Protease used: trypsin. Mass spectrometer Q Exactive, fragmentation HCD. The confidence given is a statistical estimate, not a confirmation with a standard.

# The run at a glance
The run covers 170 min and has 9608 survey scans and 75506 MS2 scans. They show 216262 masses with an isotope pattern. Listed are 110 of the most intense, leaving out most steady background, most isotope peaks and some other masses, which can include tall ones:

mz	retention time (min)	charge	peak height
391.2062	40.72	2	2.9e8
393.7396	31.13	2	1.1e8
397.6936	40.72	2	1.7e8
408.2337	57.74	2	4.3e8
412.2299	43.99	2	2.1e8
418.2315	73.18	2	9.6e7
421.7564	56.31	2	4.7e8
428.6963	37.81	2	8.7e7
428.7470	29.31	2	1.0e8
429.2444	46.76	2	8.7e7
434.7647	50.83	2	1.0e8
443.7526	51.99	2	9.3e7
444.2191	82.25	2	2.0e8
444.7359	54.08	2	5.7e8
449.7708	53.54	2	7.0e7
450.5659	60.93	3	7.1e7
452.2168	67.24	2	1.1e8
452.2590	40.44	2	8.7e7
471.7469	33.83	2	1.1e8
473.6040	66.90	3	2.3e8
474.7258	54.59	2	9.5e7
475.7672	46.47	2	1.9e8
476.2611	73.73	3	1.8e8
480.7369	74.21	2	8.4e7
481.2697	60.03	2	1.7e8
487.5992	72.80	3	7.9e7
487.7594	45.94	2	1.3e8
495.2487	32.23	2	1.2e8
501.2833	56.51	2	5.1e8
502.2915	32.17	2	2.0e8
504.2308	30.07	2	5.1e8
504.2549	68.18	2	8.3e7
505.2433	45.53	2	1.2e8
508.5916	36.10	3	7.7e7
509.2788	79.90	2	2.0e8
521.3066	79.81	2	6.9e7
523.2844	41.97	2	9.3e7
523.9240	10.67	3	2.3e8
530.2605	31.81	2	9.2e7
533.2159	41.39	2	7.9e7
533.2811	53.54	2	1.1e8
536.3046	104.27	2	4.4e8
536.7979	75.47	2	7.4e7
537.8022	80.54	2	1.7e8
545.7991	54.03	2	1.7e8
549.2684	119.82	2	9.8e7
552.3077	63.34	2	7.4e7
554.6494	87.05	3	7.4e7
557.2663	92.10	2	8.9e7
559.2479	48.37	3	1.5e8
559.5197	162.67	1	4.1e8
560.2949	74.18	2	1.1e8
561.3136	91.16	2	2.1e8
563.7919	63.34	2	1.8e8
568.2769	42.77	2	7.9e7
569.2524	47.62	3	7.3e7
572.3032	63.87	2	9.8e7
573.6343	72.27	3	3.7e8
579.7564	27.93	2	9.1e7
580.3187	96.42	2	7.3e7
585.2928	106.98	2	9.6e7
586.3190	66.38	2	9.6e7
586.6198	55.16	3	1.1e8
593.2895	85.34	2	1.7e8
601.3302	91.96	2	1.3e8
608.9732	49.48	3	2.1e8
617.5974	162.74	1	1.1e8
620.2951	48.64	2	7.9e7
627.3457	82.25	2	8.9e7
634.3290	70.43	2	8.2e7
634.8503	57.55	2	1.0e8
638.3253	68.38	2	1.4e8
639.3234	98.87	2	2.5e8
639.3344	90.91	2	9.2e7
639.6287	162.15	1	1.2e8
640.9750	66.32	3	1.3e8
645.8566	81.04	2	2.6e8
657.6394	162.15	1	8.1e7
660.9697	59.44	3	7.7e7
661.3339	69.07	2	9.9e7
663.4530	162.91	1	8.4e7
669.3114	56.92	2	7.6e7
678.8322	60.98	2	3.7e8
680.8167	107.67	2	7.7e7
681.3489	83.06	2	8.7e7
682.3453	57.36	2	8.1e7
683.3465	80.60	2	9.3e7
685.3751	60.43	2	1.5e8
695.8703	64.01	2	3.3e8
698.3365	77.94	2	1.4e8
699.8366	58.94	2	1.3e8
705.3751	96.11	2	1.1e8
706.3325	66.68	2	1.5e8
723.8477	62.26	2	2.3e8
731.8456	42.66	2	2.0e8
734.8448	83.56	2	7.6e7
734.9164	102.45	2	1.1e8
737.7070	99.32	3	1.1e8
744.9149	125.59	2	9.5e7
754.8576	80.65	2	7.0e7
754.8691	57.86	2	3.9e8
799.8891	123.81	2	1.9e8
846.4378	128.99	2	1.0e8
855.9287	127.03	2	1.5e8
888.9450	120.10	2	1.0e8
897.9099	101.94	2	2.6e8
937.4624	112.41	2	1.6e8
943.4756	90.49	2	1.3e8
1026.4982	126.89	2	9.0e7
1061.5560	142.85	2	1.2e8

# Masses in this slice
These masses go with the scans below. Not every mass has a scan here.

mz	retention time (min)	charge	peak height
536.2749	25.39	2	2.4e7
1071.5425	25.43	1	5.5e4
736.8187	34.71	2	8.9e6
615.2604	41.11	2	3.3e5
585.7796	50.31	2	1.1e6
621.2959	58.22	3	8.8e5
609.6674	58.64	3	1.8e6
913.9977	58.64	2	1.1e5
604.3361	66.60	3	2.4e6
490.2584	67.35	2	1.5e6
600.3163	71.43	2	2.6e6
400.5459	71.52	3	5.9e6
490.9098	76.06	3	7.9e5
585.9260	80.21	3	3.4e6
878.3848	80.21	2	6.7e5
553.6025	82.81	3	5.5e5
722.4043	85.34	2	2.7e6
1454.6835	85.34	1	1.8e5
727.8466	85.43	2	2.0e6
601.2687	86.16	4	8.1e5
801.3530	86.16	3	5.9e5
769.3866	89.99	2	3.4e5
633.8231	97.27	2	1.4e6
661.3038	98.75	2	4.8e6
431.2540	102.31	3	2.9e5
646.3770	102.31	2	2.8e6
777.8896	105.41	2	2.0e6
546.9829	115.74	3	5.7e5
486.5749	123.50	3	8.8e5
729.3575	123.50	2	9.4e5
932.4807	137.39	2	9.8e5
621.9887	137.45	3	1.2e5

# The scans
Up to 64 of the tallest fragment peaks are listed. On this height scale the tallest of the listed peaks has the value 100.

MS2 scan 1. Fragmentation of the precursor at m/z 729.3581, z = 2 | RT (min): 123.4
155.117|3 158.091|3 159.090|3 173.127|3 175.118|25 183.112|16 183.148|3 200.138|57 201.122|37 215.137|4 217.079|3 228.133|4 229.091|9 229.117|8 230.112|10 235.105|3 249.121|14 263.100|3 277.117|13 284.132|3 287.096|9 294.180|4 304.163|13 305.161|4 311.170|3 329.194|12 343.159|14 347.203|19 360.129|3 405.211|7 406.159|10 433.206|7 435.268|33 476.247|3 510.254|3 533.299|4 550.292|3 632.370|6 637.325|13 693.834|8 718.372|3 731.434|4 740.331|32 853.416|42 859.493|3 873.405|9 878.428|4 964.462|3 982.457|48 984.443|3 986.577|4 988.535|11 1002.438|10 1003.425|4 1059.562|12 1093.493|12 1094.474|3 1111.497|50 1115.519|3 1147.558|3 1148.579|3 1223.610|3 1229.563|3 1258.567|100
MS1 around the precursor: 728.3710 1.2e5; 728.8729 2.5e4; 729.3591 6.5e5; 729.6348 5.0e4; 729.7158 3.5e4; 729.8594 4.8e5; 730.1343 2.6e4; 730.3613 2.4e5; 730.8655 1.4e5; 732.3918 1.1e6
Call: AKFEELCSDLFR (0.99)
Peak assignments: [(158.091, "y1-NH3+"), (175.118, "y1+"), (183.112, "b2-NH3+"), (200.138, "b2+"), (201.122, "internal DL-CO"), (229.117, "internal DL"), (249.121, "internal FE-CO"), (277.117, "internal FE"), (305.161, "y2-NH3+"), (329.194, "b3-H2O+"), (347.203, "b3+"), (405.211, "internal KFE"), (406.159, "internal FEE"), (435.268, "y3+"), (476.247, "b4+"), (550.292, "y4+"), (637.325, "y5+"), (693.834, "y11++"), (718.372, "b6+"), (740.331, "y6+"), (853.416, "y7+"), (982.457, "y8+"), (1093.493, "y9-H2O+"), (1094.474, "y9-NH3+"), (1111.497, "y9+"), (1258.567, "y10+")]

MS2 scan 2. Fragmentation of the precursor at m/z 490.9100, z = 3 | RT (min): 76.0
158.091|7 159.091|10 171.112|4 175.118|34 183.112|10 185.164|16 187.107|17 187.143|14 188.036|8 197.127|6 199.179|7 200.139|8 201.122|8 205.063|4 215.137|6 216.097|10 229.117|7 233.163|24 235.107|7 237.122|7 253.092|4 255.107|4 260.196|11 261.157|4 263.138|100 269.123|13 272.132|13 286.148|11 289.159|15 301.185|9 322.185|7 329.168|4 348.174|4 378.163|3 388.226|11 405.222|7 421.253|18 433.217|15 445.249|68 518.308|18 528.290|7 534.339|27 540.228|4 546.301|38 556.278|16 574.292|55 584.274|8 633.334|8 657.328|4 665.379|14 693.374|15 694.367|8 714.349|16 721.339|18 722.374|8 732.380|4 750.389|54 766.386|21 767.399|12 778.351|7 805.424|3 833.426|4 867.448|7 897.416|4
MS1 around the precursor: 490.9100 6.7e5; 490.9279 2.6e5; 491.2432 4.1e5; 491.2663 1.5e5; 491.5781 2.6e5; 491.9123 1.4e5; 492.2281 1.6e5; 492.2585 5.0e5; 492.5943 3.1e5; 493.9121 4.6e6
Call: ERFLFGM[+15.9949]EGVNR (0.99)
Peak assignments: [(158.091, "y1-NH3+"), (175.118, "y1+"), (205.063, "internal GM[+15.9949]"), (233.163, "internal FL-CO"), (261.157, "internal FL"), (269.123, "b2-NH3+"), (272.132, "y2-NH3+"), (286.148, "b2+"), (289.159, "y2+"), (388.226, "y3+"), (405.222, "a3+"), (433.217, "b3+"), (445.249, "y4+"), (518.308, "a4+"), (528.290, "b4-H2O+"), (546.301, "b4+"), (556.278, "y5-H2O+"), (574.292, "y5+"), (584.274, "y10-H2O++"), (657.328, "y6-CH4SO+"), (693.374, "b5+"), (714.349, "y7-CH4SO+"), (721.339, "y6+"), (732.380, "b6-H2O+"), (750.389, "b6+"), (778.351, "y7+"), (833.426, "b7-CH4SO+"), (897.416, "b7+")]

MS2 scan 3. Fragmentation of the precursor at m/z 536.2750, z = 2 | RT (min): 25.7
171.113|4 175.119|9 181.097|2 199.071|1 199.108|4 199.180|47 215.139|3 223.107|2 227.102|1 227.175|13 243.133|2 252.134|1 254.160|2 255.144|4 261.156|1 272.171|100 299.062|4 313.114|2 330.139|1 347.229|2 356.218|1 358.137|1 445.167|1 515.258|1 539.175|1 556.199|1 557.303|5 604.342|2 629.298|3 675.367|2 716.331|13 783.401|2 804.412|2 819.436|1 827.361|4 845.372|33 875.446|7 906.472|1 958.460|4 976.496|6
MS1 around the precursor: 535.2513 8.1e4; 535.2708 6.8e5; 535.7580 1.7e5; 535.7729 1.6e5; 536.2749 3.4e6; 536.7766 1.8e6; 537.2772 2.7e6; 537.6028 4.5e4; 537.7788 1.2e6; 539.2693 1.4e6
Call: LIESNQDPR (0.99)
Peak assignments: [(175.119, "y1+"), (199.180, "a2+"), (215.139, "internal IE-CO"), (227.175, "b2+"), (243.133, "internal IE"), (254.160, "y2-H2O+"), (255.144, "y2-NH3+"), (272.171, "y2+"), (330.139, "internal SNQ"), (356.218, "b3+"), (358.137, "internal NQD"), (445.167, "internal SNQD"), (515.258, "y4+"), (629.298, "y5+"), (716.331, "y6+"), (827.361, "y7-H2O+"), (845.372, "y7+"), (958.460, "y8+")]

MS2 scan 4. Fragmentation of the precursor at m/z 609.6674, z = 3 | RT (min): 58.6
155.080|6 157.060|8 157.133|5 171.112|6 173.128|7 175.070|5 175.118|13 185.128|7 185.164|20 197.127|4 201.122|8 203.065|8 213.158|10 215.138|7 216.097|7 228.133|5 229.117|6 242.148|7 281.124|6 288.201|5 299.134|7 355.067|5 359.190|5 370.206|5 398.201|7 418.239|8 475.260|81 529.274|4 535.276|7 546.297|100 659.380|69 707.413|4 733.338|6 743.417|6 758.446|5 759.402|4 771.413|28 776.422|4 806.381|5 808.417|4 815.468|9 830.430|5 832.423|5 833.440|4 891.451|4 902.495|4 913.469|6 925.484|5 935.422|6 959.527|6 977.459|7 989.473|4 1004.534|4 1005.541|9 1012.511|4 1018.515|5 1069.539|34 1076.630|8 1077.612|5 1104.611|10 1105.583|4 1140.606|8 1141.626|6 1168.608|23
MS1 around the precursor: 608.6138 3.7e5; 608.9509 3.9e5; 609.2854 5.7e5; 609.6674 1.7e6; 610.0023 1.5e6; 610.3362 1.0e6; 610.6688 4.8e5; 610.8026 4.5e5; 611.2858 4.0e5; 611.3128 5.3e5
Call: VIM[+15.9949]RPSAPGSGVIAGGSVR (0.99)
Peak assignments: [(155.080, "internal PG"), (157.133, "internal IA-CO"), (175.118, "y1+"), (185.128, "internal IA"), (185.164, "a2+"), (213.158, "b2+"), (242.148, "internal IAG"), (299.134, "internal PGSG"), (398.201, "internal PGSGV"), (418.239, "y4+"), (475.260, "y5+"), (529.274, "y6-NH3+"), (535.276, "b11++"), (546.297, "y6+"), (659.380, "y7+"), (707.413, "b7-CH4SO+"), (743.417, "a7+"), (758.446, "y8+"), (771.413, "b7+"), (815.468, "y9+"), (902.495, "y10+"), (925.484, "b9+"), (959.527, "y11+"), (1005.541, "b11-CH4SO+"), (1012.511, "b10+"), (1069.539, "b11+"), (1104.611, "b12-CH4SO+"), (1140.606, "a12+"), (1168.608, "b12+")]

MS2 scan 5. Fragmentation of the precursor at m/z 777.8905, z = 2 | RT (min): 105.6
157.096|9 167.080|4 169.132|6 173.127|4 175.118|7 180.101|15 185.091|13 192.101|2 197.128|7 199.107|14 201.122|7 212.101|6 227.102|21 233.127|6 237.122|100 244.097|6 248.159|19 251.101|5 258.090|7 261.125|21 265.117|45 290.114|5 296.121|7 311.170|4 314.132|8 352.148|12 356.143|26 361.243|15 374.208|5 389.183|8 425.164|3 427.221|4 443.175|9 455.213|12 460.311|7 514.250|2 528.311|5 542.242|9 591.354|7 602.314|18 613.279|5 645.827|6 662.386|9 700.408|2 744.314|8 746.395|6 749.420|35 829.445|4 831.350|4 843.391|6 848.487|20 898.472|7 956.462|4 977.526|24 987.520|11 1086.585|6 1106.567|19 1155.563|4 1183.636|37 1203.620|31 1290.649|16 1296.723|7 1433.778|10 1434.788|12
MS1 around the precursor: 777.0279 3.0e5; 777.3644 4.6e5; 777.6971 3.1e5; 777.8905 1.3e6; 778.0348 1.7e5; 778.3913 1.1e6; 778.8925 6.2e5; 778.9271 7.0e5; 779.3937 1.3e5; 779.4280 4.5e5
Call: TYSPEEVSAMVLTK (0.99)
Peak assignments: [(157.096, "internal SP-CO"), (167.080, "internal SP-H2O"), (185.091, "internal SP"), (199.107, "internal PE-CO"), (227.102, "internal PE"), (237.122, "a2+"), (248.159, "y2+"), (251.101, "internal YS"), (265.117, "b2+"), (290.114, "internal SAM"), (296.121, "internal SPE-H2O"), (314.132, "internal SPE"), (352.148, "b3+"), (356.143, "internal PEE"), (361.243, "y3+"), (389.183, "internal VSAM"), (443.175, "internal SPEE"), (455.213, "internal PEEV"), (460.311, "y4+"), (542.242, "internal PEEVS"), (591.354, "y5+"), (602.314, "y11++"), (613.279, "internal PEEVSA"), (645.827, "y12++"), (662.386, "y6+"), (749.420, "y7+"), (848.487, "y8+"), (977.526, "y9+"), (1106.567, "y10+"), (1203.620, "y11+"), (1290.649, "y12+")]

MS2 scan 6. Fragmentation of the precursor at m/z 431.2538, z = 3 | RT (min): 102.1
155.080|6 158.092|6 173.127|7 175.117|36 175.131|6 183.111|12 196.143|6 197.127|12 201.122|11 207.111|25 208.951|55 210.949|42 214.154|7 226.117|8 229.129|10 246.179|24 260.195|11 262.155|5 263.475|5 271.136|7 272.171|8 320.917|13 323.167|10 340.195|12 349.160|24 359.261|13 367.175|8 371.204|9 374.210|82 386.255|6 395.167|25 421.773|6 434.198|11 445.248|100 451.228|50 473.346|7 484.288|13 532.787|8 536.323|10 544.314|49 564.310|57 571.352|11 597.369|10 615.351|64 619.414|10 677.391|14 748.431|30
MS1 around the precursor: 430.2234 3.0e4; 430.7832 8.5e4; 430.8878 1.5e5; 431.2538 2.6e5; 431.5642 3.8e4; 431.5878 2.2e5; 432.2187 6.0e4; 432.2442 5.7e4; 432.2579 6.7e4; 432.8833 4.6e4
Call: PGPAQLLAVAGAAR (0.99)
Peak assignments: [(155.080, "b2+"), (158.092, "y1-NH3+"), (175.117, "y1+"), (226.117, "internal GPA"), (229.129, "y2-NH3+"), (271.136, "internal AGAA"), (323.167, "b4+"), (374.210, "y4+"), (434.198, "b5-NH3+"), (445.248, "y5+"), (451.228, "b5+"), (544.314, "y6+"), (564.310, "b6+"), (615.351, "y7+"), (677.391, "b7+"), (748.431, "b8+")]

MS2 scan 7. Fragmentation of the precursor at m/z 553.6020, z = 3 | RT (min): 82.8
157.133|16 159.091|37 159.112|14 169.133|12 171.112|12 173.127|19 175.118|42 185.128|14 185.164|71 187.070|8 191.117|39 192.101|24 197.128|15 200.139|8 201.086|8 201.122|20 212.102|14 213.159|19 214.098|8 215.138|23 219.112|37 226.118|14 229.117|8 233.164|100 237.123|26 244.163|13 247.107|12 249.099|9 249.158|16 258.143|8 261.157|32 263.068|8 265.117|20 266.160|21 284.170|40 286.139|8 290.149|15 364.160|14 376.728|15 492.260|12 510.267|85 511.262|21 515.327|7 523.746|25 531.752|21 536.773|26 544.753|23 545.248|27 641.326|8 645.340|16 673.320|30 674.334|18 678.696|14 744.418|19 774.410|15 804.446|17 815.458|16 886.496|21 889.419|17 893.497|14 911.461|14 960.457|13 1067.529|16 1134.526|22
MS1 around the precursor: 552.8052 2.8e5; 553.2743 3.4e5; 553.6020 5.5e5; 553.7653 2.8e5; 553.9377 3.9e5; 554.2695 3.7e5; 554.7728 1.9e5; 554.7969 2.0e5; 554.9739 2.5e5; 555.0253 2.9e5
Call: FLYTSSACIYPEHK (0.99)
Peak assignments: [(233.164, "a2+"), (261.157, "b2+"), (266.160, "y2-H2O+"), (284.170, "y2+"), (364.160, "internal PEH"), (492.260, "y4-H2O+"), (510.267, "y4+"), (673.320, "y5+"), (889.419, "y7+"), (960.457, "y8+"), (1134.526, "y10+")]

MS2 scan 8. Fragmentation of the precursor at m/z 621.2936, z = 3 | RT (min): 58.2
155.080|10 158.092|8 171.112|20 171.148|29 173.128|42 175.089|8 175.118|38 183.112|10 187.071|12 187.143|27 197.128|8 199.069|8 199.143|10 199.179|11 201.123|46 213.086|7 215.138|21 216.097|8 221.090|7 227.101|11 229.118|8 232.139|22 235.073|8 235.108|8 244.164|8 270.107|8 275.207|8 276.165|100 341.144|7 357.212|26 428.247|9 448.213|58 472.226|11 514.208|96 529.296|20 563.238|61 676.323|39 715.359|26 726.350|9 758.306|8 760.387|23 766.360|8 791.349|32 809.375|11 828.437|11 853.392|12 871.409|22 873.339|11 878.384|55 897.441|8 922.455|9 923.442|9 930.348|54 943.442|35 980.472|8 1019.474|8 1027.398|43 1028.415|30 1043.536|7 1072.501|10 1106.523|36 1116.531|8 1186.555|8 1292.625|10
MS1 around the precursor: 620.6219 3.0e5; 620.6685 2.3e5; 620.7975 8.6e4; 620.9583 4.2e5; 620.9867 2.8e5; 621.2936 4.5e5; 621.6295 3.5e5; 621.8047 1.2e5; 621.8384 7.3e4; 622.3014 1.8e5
Call: KVEPENSSLSDLDGDTR (0.90)
Peak assignments: [(158.092, "y1-NH3+"), (175.118, "y1+"), (216.097, "y4-NH3++"), (276.165, "y2+"), (341.144, "internal PEN"), (357.212, "b3+"), (448.213, "y4+"), (563.238, "y5+"), (676.323, "y6+"), (791.349, "y7+"), (871.409, "b8+"), (878.384, "y8+"), (1186.555, "b11+")]
Looks chimeric with: VVNTLGEPIDGK (2+), giving b2+ 199.143, y5+ 529.296, y7+ 715.359, y8+ 828.437, y10+ 1043.536

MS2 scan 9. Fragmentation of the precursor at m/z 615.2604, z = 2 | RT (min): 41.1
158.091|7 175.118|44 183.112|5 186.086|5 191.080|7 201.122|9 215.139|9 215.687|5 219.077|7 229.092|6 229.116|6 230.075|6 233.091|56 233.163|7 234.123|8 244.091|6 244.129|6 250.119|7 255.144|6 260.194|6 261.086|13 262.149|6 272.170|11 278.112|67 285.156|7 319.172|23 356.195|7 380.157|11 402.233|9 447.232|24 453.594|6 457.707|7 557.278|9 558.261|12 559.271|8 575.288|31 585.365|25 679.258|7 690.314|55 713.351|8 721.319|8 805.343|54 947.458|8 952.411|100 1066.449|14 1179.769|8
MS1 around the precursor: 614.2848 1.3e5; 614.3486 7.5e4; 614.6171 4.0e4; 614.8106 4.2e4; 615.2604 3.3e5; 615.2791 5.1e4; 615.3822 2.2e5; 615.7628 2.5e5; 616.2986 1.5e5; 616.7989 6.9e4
Call: YNFDDQQGSR (0.99)
Peak assignments: [(158.091, "y1-NH3+"), (175.118, "y1+"), (186.086, "internal QG"), (244.091, "internal DQ"), (250.119, "a2+"), (261.086, "b2-NH3+"), (262.149, "y2+"), (278.112, "b2+"), (319.172, "y3+"), (447.232, "y4+"), (557.278, "y5-H2O+"), (558.261, "y5-NH3+"), (575.288, "y5+"), (690.314, "y6+"), (805.343, "y7+"), (952.411, "y8+"), (1066.449, "y9+")]

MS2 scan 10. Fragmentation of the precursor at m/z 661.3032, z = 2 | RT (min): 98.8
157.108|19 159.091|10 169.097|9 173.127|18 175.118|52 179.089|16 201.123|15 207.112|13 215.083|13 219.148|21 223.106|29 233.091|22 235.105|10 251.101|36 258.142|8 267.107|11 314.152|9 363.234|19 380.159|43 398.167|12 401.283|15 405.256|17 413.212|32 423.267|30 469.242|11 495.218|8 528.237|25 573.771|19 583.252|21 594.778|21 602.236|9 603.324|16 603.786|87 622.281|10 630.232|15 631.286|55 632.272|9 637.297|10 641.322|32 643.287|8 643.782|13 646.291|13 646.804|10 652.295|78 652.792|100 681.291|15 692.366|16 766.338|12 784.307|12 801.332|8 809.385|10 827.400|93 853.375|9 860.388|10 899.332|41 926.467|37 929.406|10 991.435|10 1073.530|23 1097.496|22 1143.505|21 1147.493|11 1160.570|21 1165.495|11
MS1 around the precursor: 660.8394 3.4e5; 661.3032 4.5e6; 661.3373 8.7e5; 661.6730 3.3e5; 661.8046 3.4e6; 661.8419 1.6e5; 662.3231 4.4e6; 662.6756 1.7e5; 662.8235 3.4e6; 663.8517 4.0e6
Call: no confident match

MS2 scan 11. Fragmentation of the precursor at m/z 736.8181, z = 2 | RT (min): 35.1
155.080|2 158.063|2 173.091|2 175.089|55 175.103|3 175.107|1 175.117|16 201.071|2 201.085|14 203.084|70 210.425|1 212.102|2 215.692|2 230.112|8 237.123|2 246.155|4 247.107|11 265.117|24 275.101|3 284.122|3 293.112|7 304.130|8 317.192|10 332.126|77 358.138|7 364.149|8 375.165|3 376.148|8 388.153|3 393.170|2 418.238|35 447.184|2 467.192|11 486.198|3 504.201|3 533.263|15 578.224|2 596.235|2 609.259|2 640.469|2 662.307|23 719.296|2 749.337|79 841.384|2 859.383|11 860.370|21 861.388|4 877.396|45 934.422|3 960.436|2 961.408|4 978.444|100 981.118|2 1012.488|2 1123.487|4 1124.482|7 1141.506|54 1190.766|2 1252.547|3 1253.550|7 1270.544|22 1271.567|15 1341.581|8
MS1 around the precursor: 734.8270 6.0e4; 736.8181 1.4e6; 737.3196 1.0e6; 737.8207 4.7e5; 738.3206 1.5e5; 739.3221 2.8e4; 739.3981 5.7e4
Call: MAEYTQSEDTAAR (0.99)
Peak assignments: [(155.080, "internal TA-H2O"), (173.091, "internal TA"), (175.089, "a2+"), (175.117, "y1+"), (201.085, "internal AE"), (203.084, "b2+"), (212.102, "internal TQ-H2O"), (230.112, "internal TQ"), (237.123, "internal YT-CO"), (246.155, "y2+"), (247.107, "internal YT-H2O"), (265.117, "internal YT"), (275.101, "internal EY-H2O"), (293.112, "internal EY"), (304.130, "a3+"), (317.192, "y3+"), (332.126, "b3+"), (364.149, "internal AEY"), (418.238, "y4+"), (533.263, "y5+"), (578.224, "b5-H2O+"), (596.235, "b5+"), (662.307, "y6+"), (749.337, "y7+"), (859.383, "y8-H2O+"), (860.370, "y8-NH3+"), (877.396, "y8+"), (960.436, "y9-H2O+"), (961.408, "y9-NH3+"), (978.444, "y9+"), (1123.487, "y10-H2O+"), (1124.482, "y10-NH3+"), (1141.506, "y10+"), (1252.547, "y11-H2O+"), (1270.544, "y11+"), (1341.581, "y12+")]

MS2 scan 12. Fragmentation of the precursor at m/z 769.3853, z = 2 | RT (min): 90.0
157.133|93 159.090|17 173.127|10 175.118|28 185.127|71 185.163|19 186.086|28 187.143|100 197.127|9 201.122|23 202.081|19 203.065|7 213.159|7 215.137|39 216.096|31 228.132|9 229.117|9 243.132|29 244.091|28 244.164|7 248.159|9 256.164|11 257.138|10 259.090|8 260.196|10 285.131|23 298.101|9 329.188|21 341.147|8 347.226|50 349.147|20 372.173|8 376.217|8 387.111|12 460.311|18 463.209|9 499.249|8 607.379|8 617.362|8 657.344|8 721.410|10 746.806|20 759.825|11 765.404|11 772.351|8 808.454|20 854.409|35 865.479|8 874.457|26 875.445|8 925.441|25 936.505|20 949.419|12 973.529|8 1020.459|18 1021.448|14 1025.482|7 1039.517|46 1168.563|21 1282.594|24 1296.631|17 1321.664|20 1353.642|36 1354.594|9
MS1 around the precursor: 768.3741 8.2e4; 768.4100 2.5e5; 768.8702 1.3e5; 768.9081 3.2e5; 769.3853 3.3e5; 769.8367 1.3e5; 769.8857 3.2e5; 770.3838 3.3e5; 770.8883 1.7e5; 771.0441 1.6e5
Call: AIANECQSNFISIK (0.99)
Peak assignments: [(157.133, "a2+"), (185.127, "b2+"), (256.164, "b3+"), (260.196, "y2+"), (347.226, "y3+"), (349.147, "internal SNF"), (460.311, "y4+"), (499.249, "b5+"), (607.379, "y5+"), (808.454, "y7+"), (936.505, "y8+"), (1039.517, "y9+"), (1168.563, "y10+"), (1282.594, "y11+"), (1353.642, "y12+")]

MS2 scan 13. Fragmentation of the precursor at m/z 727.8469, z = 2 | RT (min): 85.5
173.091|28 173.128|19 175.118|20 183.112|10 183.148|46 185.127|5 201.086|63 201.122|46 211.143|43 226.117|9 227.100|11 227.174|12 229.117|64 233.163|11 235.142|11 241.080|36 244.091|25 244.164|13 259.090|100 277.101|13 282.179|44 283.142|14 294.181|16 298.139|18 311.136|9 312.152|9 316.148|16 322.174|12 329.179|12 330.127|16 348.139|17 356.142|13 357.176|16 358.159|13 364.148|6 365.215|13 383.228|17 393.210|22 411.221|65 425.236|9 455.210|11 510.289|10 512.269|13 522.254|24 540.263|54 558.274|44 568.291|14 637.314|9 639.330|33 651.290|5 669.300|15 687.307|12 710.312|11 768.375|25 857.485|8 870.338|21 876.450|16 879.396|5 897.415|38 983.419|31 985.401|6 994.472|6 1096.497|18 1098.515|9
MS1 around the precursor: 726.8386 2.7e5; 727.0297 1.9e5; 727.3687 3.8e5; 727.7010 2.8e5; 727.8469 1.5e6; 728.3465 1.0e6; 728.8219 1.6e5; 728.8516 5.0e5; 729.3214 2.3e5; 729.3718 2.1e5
Call: AGDILLC[+57.0215]GEEYGR at M+2 (0.85); else other (0.15)
Peak assignments: [(175.118, "y1+"), (244.091, "b3+"), (329.179, "a4+"), (357.176, "b4+"), (710.312, "y6+"), (870.338, "y7+"), (983.419, "y8+"), (1096.497, "y9+")]

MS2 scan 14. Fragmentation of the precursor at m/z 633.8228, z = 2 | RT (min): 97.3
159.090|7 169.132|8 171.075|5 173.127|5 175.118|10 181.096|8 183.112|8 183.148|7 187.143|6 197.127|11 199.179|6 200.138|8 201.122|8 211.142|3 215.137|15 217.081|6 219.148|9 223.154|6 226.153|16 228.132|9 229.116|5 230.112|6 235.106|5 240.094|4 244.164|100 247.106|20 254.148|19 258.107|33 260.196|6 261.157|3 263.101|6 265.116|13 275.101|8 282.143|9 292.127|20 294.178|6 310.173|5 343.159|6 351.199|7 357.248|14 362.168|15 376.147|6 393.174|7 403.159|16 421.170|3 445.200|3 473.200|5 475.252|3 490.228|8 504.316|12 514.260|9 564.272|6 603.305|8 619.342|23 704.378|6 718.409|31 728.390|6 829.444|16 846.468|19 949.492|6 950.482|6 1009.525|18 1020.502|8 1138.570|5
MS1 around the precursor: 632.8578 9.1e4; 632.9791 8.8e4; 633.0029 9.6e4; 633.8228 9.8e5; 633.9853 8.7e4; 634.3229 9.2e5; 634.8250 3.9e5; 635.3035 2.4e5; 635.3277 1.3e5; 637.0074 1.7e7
Call: GAEYQVDFLPK (0.99)
Peak assignments: [(183.148, "internal LP-CO"), (200.138, "internal QV-CO"), (211.142, "internal LP"), (226.153, "y2-H2O+"), (228.132, "internal QV"), (230.112, "a3+"), (235.106, "internal DF-CO"), (240.094, "b3-H2O+"), (244.164, "y2+"), (258.107, "b3+"), (261.157, "internal FL"), (263.101, "internal DF"), (292.127, "internal YQ"), (310.173, "y5++"), (343.159, "internal QVD"), (351.199, "y6-NH3++"), (357.248, "y3+"), (362.168, "internal VDF"), (393.174, "a4+"), (403.159, "b4-H2O+"), (421.170, "b4+"), (475.252, "internal VDFL"), (490.228, "internal QVDF"), (504.316, "y4+"), (619.342, "y5+"), (718.409, "y6+"), (829.444, "y7-NH3+"), (846.468, "y7+"), (1009.525, "y8+"), (1138.570, "y9+")]

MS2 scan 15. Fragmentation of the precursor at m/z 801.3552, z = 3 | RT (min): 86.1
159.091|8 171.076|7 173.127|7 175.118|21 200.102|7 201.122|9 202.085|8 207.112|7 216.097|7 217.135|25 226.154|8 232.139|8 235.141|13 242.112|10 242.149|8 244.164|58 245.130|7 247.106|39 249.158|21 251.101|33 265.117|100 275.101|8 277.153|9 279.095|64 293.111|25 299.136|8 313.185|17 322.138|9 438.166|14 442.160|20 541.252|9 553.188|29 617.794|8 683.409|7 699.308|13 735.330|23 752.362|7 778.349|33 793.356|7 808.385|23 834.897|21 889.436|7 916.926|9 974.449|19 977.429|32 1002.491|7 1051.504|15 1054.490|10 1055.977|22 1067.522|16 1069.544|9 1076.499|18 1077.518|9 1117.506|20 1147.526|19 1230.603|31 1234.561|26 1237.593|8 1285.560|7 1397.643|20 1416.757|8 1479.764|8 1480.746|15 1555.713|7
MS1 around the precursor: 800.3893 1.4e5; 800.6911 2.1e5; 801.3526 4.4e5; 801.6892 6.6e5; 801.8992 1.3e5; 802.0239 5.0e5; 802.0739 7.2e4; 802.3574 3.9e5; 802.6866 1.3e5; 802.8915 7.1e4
Call: EYYDYLSAYSAVNQGHC[+57.0215]HPK (0.99)
Peak assignments: [(173.127, "internal LS-CO"), (201.122, "internal LS"), (226.154, "y2-H2O+"), (244.164, "y2+"), (249.158, "internal YL-CO"), (251.101, "internal YS"), (265.117, "a2+"), (275.101, "b2-H2O+"), (277.153, "internal YL"), (279.095, "internal YD"), (293.111, "b2+"), (322.138, "internal SAY"), (438.166, "b3-H2O+"), (442.160, "internal YYD"), (541.252, "y4+"), (553.188, "b4-H2O+"), (617.794, "y11++"), (699.308, "y12++"), (735.330, "y6+"), (778.349, "y14++"), (834.897, "y15++"), (977.429, "y8+"), (1076.499, "y9+"), (1147.526, "y10+"), (1234.561, "y11+"), (1397.643, "y12+"), (1555.713, "y14+")]

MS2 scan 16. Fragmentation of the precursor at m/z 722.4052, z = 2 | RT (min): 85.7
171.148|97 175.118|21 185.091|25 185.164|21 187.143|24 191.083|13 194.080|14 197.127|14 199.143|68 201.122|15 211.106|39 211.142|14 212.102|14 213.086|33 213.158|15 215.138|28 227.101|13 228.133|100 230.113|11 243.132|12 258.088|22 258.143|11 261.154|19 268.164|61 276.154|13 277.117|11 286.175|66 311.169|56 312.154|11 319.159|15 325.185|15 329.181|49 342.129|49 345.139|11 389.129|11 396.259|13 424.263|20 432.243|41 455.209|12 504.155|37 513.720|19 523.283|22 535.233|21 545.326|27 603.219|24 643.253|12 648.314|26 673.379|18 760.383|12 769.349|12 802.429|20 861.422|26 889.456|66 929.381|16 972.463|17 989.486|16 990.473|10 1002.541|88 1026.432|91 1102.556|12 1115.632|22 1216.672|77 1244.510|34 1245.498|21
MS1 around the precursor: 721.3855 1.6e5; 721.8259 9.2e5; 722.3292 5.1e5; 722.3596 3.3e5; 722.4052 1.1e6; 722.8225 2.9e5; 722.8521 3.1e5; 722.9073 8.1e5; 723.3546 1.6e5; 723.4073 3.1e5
Call: VQTIISEQLGVEK (0.99)
Peak assignments: [(211.106, "b2-NH3+"), (228.133, "b2+"), (258.143, "y2-H2O+"), (276.154, "y2+"), (311.169, "b3-H2O+"), (312.154, "b3-NH3+"), (329.181, "b3+"), (345.139, "internal SEQ"), (432.243, "y4+"), (545.326, "y5+"), (673.379, "y6+"), (802.429, "y7+"), (889.456, "y8+"), (1002.541, "y9+"), (1115.632, "y10+"), (1216.672, "y11+")]

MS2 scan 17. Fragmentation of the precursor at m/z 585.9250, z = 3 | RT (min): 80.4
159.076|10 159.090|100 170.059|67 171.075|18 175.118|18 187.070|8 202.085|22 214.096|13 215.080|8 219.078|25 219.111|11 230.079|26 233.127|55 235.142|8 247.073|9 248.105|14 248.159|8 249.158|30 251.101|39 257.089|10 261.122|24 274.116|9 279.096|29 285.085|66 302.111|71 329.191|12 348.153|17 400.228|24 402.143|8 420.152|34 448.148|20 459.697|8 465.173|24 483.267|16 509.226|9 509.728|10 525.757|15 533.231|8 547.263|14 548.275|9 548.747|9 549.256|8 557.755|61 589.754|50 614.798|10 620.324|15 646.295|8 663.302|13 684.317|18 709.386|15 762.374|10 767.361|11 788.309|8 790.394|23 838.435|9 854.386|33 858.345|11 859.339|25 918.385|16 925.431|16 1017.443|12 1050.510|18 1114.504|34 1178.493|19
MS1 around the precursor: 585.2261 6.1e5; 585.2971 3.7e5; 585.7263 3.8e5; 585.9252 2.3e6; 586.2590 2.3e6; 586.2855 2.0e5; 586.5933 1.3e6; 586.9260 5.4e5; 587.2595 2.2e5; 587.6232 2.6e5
Call: WDYLPYSM[+15.9949]HM[+15.9949]AGPR (0.99)
Peak assignments: [(159.090, "imm. W"), (175.118, "y1+"), (274.116, "a2+"), (302.111, "b2+"), (329.191, "y3+"), (348.153, "internal PYS"), (400.228, "y4+"), (459.697, "y8++"), (465.173, "b3+"), (483.267, "y5-CH4SO+"), (547.263, "y5+"), (557.755, "y10-CH4SO++"), (589.754, "y10++"), (620.324, "y6-CH4SO+"), (646.295, "y11++"), (684.317, "y6+"), (767.361, "y7-CH4SO+"), (854.386, "y8-CH4SO+"), (918.385, "y8+"), (1017.443, "y9-CH4SO+"), (1114.504, "y10-CH4SO+"), (1178.493, "y10+")]

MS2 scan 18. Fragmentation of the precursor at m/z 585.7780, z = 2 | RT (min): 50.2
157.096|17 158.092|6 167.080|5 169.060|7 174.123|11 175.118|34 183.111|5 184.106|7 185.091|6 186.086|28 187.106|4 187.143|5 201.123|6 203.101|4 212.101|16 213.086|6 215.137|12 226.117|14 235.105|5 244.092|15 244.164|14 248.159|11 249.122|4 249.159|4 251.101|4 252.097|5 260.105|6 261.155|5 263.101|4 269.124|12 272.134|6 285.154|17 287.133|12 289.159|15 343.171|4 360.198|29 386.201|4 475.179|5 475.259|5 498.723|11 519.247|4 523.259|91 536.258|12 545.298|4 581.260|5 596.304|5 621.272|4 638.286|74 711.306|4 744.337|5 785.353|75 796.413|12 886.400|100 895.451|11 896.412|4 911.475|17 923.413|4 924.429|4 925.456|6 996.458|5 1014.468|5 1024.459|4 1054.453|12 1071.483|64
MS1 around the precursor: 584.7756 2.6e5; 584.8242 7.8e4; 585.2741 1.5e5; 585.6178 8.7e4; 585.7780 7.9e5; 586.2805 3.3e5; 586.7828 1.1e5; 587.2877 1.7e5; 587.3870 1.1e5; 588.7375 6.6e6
Call: VGQTFDYANR (0.99)
Peak assignments: [(157.096, "b2+"), (158.092, "y1-NH3+"), (175.118, "y1+"), (186.086, "internal GQ"), (235.105, "internal YA"), (249.122, "internal TF"), (263.101, "internal FD"), (269.124, "internal GQT-H2O"), (272.134, "y2-NH3+"), (285.154, "b3+"), (287.133, "internal GQT"), (289.159, "y2+"), (343.171, "y3-NH3+"), (360.198, "y3+"), (386.201, "b4+"), (498.723, "y8-H2O++"), (523.259, "y4+"), (638.286, "y5+"), (785.353, "y6+"), (886.400, "y7+"), (996.458, "y8-H2O+"), (1014.468, "y8+"), (1054.453, "y9-NH3+"), (1071.483, "y9+")]

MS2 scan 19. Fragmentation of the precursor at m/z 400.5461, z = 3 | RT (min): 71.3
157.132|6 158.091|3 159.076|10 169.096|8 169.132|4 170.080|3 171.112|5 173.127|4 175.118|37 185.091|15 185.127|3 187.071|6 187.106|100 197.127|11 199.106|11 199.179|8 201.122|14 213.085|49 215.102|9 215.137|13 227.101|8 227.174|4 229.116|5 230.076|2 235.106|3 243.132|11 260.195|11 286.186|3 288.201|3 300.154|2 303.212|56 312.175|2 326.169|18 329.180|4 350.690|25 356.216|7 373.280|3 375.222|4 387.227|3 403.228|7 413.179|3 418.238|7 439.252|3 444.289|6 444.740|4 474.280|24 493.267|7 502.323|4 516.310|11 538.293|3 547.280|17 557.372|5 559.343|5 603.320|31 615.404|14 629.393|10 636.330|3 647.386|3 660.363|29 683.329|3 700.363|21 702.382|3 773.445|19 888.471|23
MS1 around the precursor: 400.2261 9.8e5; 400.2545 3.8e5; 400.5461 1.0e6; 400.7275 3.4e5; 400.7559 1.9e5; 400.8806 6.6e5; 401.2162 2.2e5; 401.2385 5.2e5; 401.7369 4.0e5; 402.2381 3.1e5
Call: DVPDILEDKR (0.99)
Peak assignments: [(158.091, "y1-NH3+"), (169.132, "internal VP-CO"), (175.118, "y1+"), (185.091, "internal PD-CO"), (187.106, "a2+"), (197.127, "internal VP"), (199.179, "internal IL-CO"), (201.122, "internal DI-CO"), (213.085, "internal PD"), (215.102, "b2+"), (215.137, "internal LE-CO"), (227.174, "internal IL"), (229.116, "internal DI"), (243.132, "internal LE"), (286.186, "y2-NH3+"), (303.212, "y2+"), (326.169, "internal PDI"), (329.180, "y8+++"), (356.216, "internal ILE"), (387.227, "y6++"), (418.238, "y3+"), (439.252, "internal PDIL"), (444.740, "y7++"), (493.267, "y8++"), (547.280, "y4+"), (660.363, "y5+"), (773.445, "y6+"), (888.471, "y7+")]

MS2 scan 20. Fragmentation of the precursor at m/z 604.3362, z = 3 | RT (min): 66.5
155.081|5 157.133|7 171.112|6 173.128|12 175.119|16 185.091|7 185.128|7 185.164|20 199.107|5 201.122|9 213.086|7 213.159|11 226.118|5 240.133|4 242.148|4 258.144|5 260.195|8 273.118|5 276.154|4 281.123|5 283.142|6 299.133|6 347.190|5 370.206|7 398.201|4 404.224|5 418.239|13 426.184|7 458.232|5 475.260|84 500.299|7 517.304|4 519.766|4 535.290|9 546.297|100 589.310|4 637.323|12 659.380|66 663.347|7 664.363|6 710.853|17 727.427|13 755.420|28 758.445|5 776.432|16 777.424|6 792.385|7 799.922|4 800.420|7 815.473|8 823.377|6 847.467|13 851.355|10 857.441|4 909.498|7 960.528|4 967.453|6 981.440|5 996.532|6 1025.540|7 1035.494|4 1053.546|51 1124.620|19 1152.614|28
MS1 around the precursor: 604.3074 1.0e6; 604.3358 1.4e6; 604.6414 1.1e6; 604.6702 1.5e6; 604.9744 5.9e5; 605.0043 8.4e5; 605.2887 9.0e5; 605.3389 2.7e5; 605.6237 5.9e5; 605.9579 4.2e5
Relative to scan 4, the neutral mass is about 15.99 Da lighter. Recurring here: that scan's b2+, y1+, y4+, y5+, y6+, y7+, y8+ and y9+. Shifted by that mass: scan 4's b7+ to 755.420, b9+ to 909.498, b10+ to 996.532, b11+ to 1053.546, b12+ to 1152.614.
Call: VIMRPSAPGSGVIAGGSVR (0.99)
Peak assignments: [(155.081, "internal PG"), (157.133, "internal IA-CO"), (175.119, "y1+"), (185.091, "internal PS"), (185.128, "internal IA"), (185.164, "a2+"), (213.159, "b2+"), (226.118, "internal APG"), (242.148, "internal IAG"), (273.118, "internal AGGS"), (299.133, "internal PGSG"), (398.201, "internal PGSGV"), (418.239, "y4+"), (458.232, "y5-NH3+"), (475.260, "y5+"), (500.299, "b4+"), (546.297, "y6+"), (659.380, "y7+"), (727.427, "a7+"), (755.420, "b7+"), (758.445, "y8+"), (799.922, "y17++"), (800.420, "y17++ M+1"), (815.473, "y9+"), (909.498, "b9+"), (996.532, "b10+"), (1053.546, "b11+"), (1124.620, "a12+"), (1152.614, "b12+")]

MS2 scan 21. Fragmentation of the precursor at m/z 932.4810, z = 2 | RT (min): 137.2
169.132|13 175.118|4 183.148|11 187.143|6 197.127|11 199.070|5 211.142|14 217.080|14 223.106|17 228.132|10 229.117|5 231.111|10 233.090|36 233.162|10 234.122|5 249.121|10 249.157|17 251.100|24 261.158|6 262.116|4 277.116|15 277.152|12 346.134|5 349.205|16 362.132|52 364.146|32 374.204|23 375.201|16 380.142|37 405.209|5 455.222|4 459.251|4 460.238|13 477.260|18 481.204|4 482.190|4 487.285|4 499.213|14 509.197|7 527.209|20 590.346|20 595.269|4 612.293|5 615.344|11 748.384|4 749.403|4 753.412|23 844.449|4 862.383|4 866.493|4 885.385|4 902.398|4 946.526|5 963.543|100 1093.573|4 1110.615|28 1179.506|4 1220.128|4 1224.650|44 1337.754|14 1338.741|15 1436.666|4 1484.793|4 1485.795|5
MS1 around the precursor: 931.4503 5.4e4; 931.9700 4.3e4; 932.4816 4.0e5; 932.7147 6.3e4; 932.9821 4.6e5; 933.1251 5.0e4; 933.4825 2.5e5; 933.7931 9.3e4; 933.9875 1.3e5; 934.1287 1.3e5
Call: YSEFINFPIYLQTTK (0.99)
Peak assignments: [(183.148, "internal PI-CO"), (199.070, "internal SE-H2O"), (211.142, "internal PI"), (217.080, "internal SE"), (223.106, "a2+"), (228.132, "internal IN"), (233.090, "b2-H2O+"), (233.162, "internal FI-CO"), (234.122, "internal NF-CO"), (249.121, "internal EF-CO"), (249.157, "internal IY-CO"), (251.100, "b2+"), (261.158, "internal FI"), (262.116, "internal NF"), (277.116, "internal EF"), (277.152, "internal IY"), (346.134, "internal SEF-H2O"), (349.205, "y3+"), (362.132, "b3-H2O+"), (364.146, "internal SEF"), (374.204, "internal PIY"), (375.201, "internal FIN"), (380.142, "b3+"), (405.209, "internal YLQ"), (459.251, "y4-H2O+"), (460.238, "y4-NH3+"), (477.260, "y4+"), (487.285, "internal PIYL"), (499.213, "a4+"), (509.197, "b4-H2O+"), (527.209, "b4+"), (590.346, "y5+"), (615.344, "internal PIYLQ"), (753.412, "y6+"), (866.493, "y7+"), (963.543, "y8+"), (1110.615, "y9+"), (1224.650, "y10+"), (1484.793, "y12+"), (1485.795, "y12+ M+1")]

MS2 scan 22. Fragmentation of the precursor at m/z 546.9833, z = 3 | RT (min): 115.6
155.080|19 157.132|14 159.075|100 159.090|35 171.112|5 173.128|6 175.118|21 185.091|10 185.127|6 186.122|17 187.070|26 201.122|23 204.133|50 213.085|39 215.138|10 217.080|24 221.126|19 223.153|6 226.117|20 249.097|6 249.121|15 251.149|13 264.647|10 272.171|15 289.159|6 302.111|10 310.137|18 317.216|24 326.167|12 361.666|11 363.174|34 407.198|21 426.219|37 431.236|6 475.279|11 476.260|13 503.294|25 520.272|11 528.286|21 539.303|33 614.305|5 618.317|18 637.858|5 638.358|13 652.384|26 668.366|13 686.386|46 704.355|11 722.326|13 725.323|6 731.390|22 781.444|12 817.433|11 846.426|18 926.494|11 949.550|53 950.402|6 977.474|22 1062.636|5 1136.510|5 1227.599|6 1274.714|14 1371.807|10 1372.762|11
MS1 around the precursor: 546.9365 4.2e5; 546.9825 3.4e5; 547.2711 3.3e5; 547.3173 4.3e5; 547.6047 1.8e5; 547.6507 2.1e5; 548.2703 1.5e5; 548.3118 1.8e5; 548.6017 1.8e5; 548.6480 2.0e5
Call: IGPPPDLPSLLLHNR (0.99)
Peak assignments: [(171.112, "b2+"), (175.118, "y1+"), (289.159, "y2+"), (310.137, "internal PPD"), (326.167, "internal PDL"), (426.219, "y3+"), (475.279, "y8++"), (520.272, "internal PPPDL"), (539.303, "y4+"), (637.858, "y11++"), (652.384, "y5+"), (686.386, "y12++"), (949.550, "y8+"), (1062.636, "y9+"), (1274.714, "y11+")]

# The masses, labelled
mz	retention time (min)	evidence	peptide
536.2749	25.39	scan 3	LIESNQDPR
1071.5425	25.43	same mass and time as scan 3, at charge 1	LIESNQDPR
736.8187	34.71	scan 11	MAEYTQSEDTAAR
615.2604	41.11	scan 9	YNFDDQQGSR
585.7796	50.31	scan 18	VGQTFDYANR
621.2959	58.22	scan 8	KVEPENSSLSDLDGDTR
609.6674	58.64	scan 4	VIM[+15.9949]RPSAPGSGVIAGGSVR
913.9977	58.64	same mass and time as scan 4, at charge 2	VIM[+15.9949]RPSAPGSGVIAGGSVR
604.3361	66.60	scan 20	VIMRPSAPGSGVIAGGSVR
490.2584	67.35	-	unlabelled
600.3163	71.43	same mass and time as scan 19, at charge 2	DVPDILEDKR
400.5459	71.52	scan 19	DVPDILEDKR
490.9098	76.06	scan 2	ERFLFGM[+15.9949]EGVNR
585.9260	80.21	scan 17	WDYLPYSM[+15.9949]HM[+15.9949]AGPR
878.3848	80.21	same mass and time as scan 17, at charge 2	WDYLPYSM[+15.9949]HM[+15.9949]AGPR
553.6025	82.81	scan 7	FLYTSSACIYPEHK
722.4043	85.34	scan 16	VQTIISEQLGVEK
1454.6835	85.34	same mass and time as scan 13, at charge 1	AGDILLC[+57.0215]GEEYGR at M+2
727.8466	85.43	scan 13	AGDILLC[+57.0215]GEEYGR at M+2
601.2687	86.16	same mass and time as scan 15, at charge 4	EYYDYLSAYSAVNQGHC[+57.0215]HPK
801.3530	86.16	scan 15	EYYDYLSAYSAVNQGHC[+57.0215]HPK
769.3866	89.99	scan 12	AIANECQSNFISIK
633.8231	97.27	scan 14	GAEYQVDFLPK
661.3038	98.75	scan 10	unlabelled
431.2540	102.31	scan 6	PGPAQLLAVAGAAR
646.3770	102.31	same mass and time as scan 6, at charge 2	PGPAQLLAVAGAAR
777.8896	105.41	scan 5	TYSPEEVSAMVLTK
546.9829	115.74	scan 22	IGPPPDLPSLLLHNR
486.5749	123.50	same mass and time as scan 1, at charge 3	AKFEELCSDLFR
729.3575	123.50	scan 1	AKFEELCSDLFR
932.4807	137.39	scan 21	YSEFINFPIYLQTTK
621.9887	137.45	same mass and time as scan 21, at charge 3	YSEFINFPIYLQTTK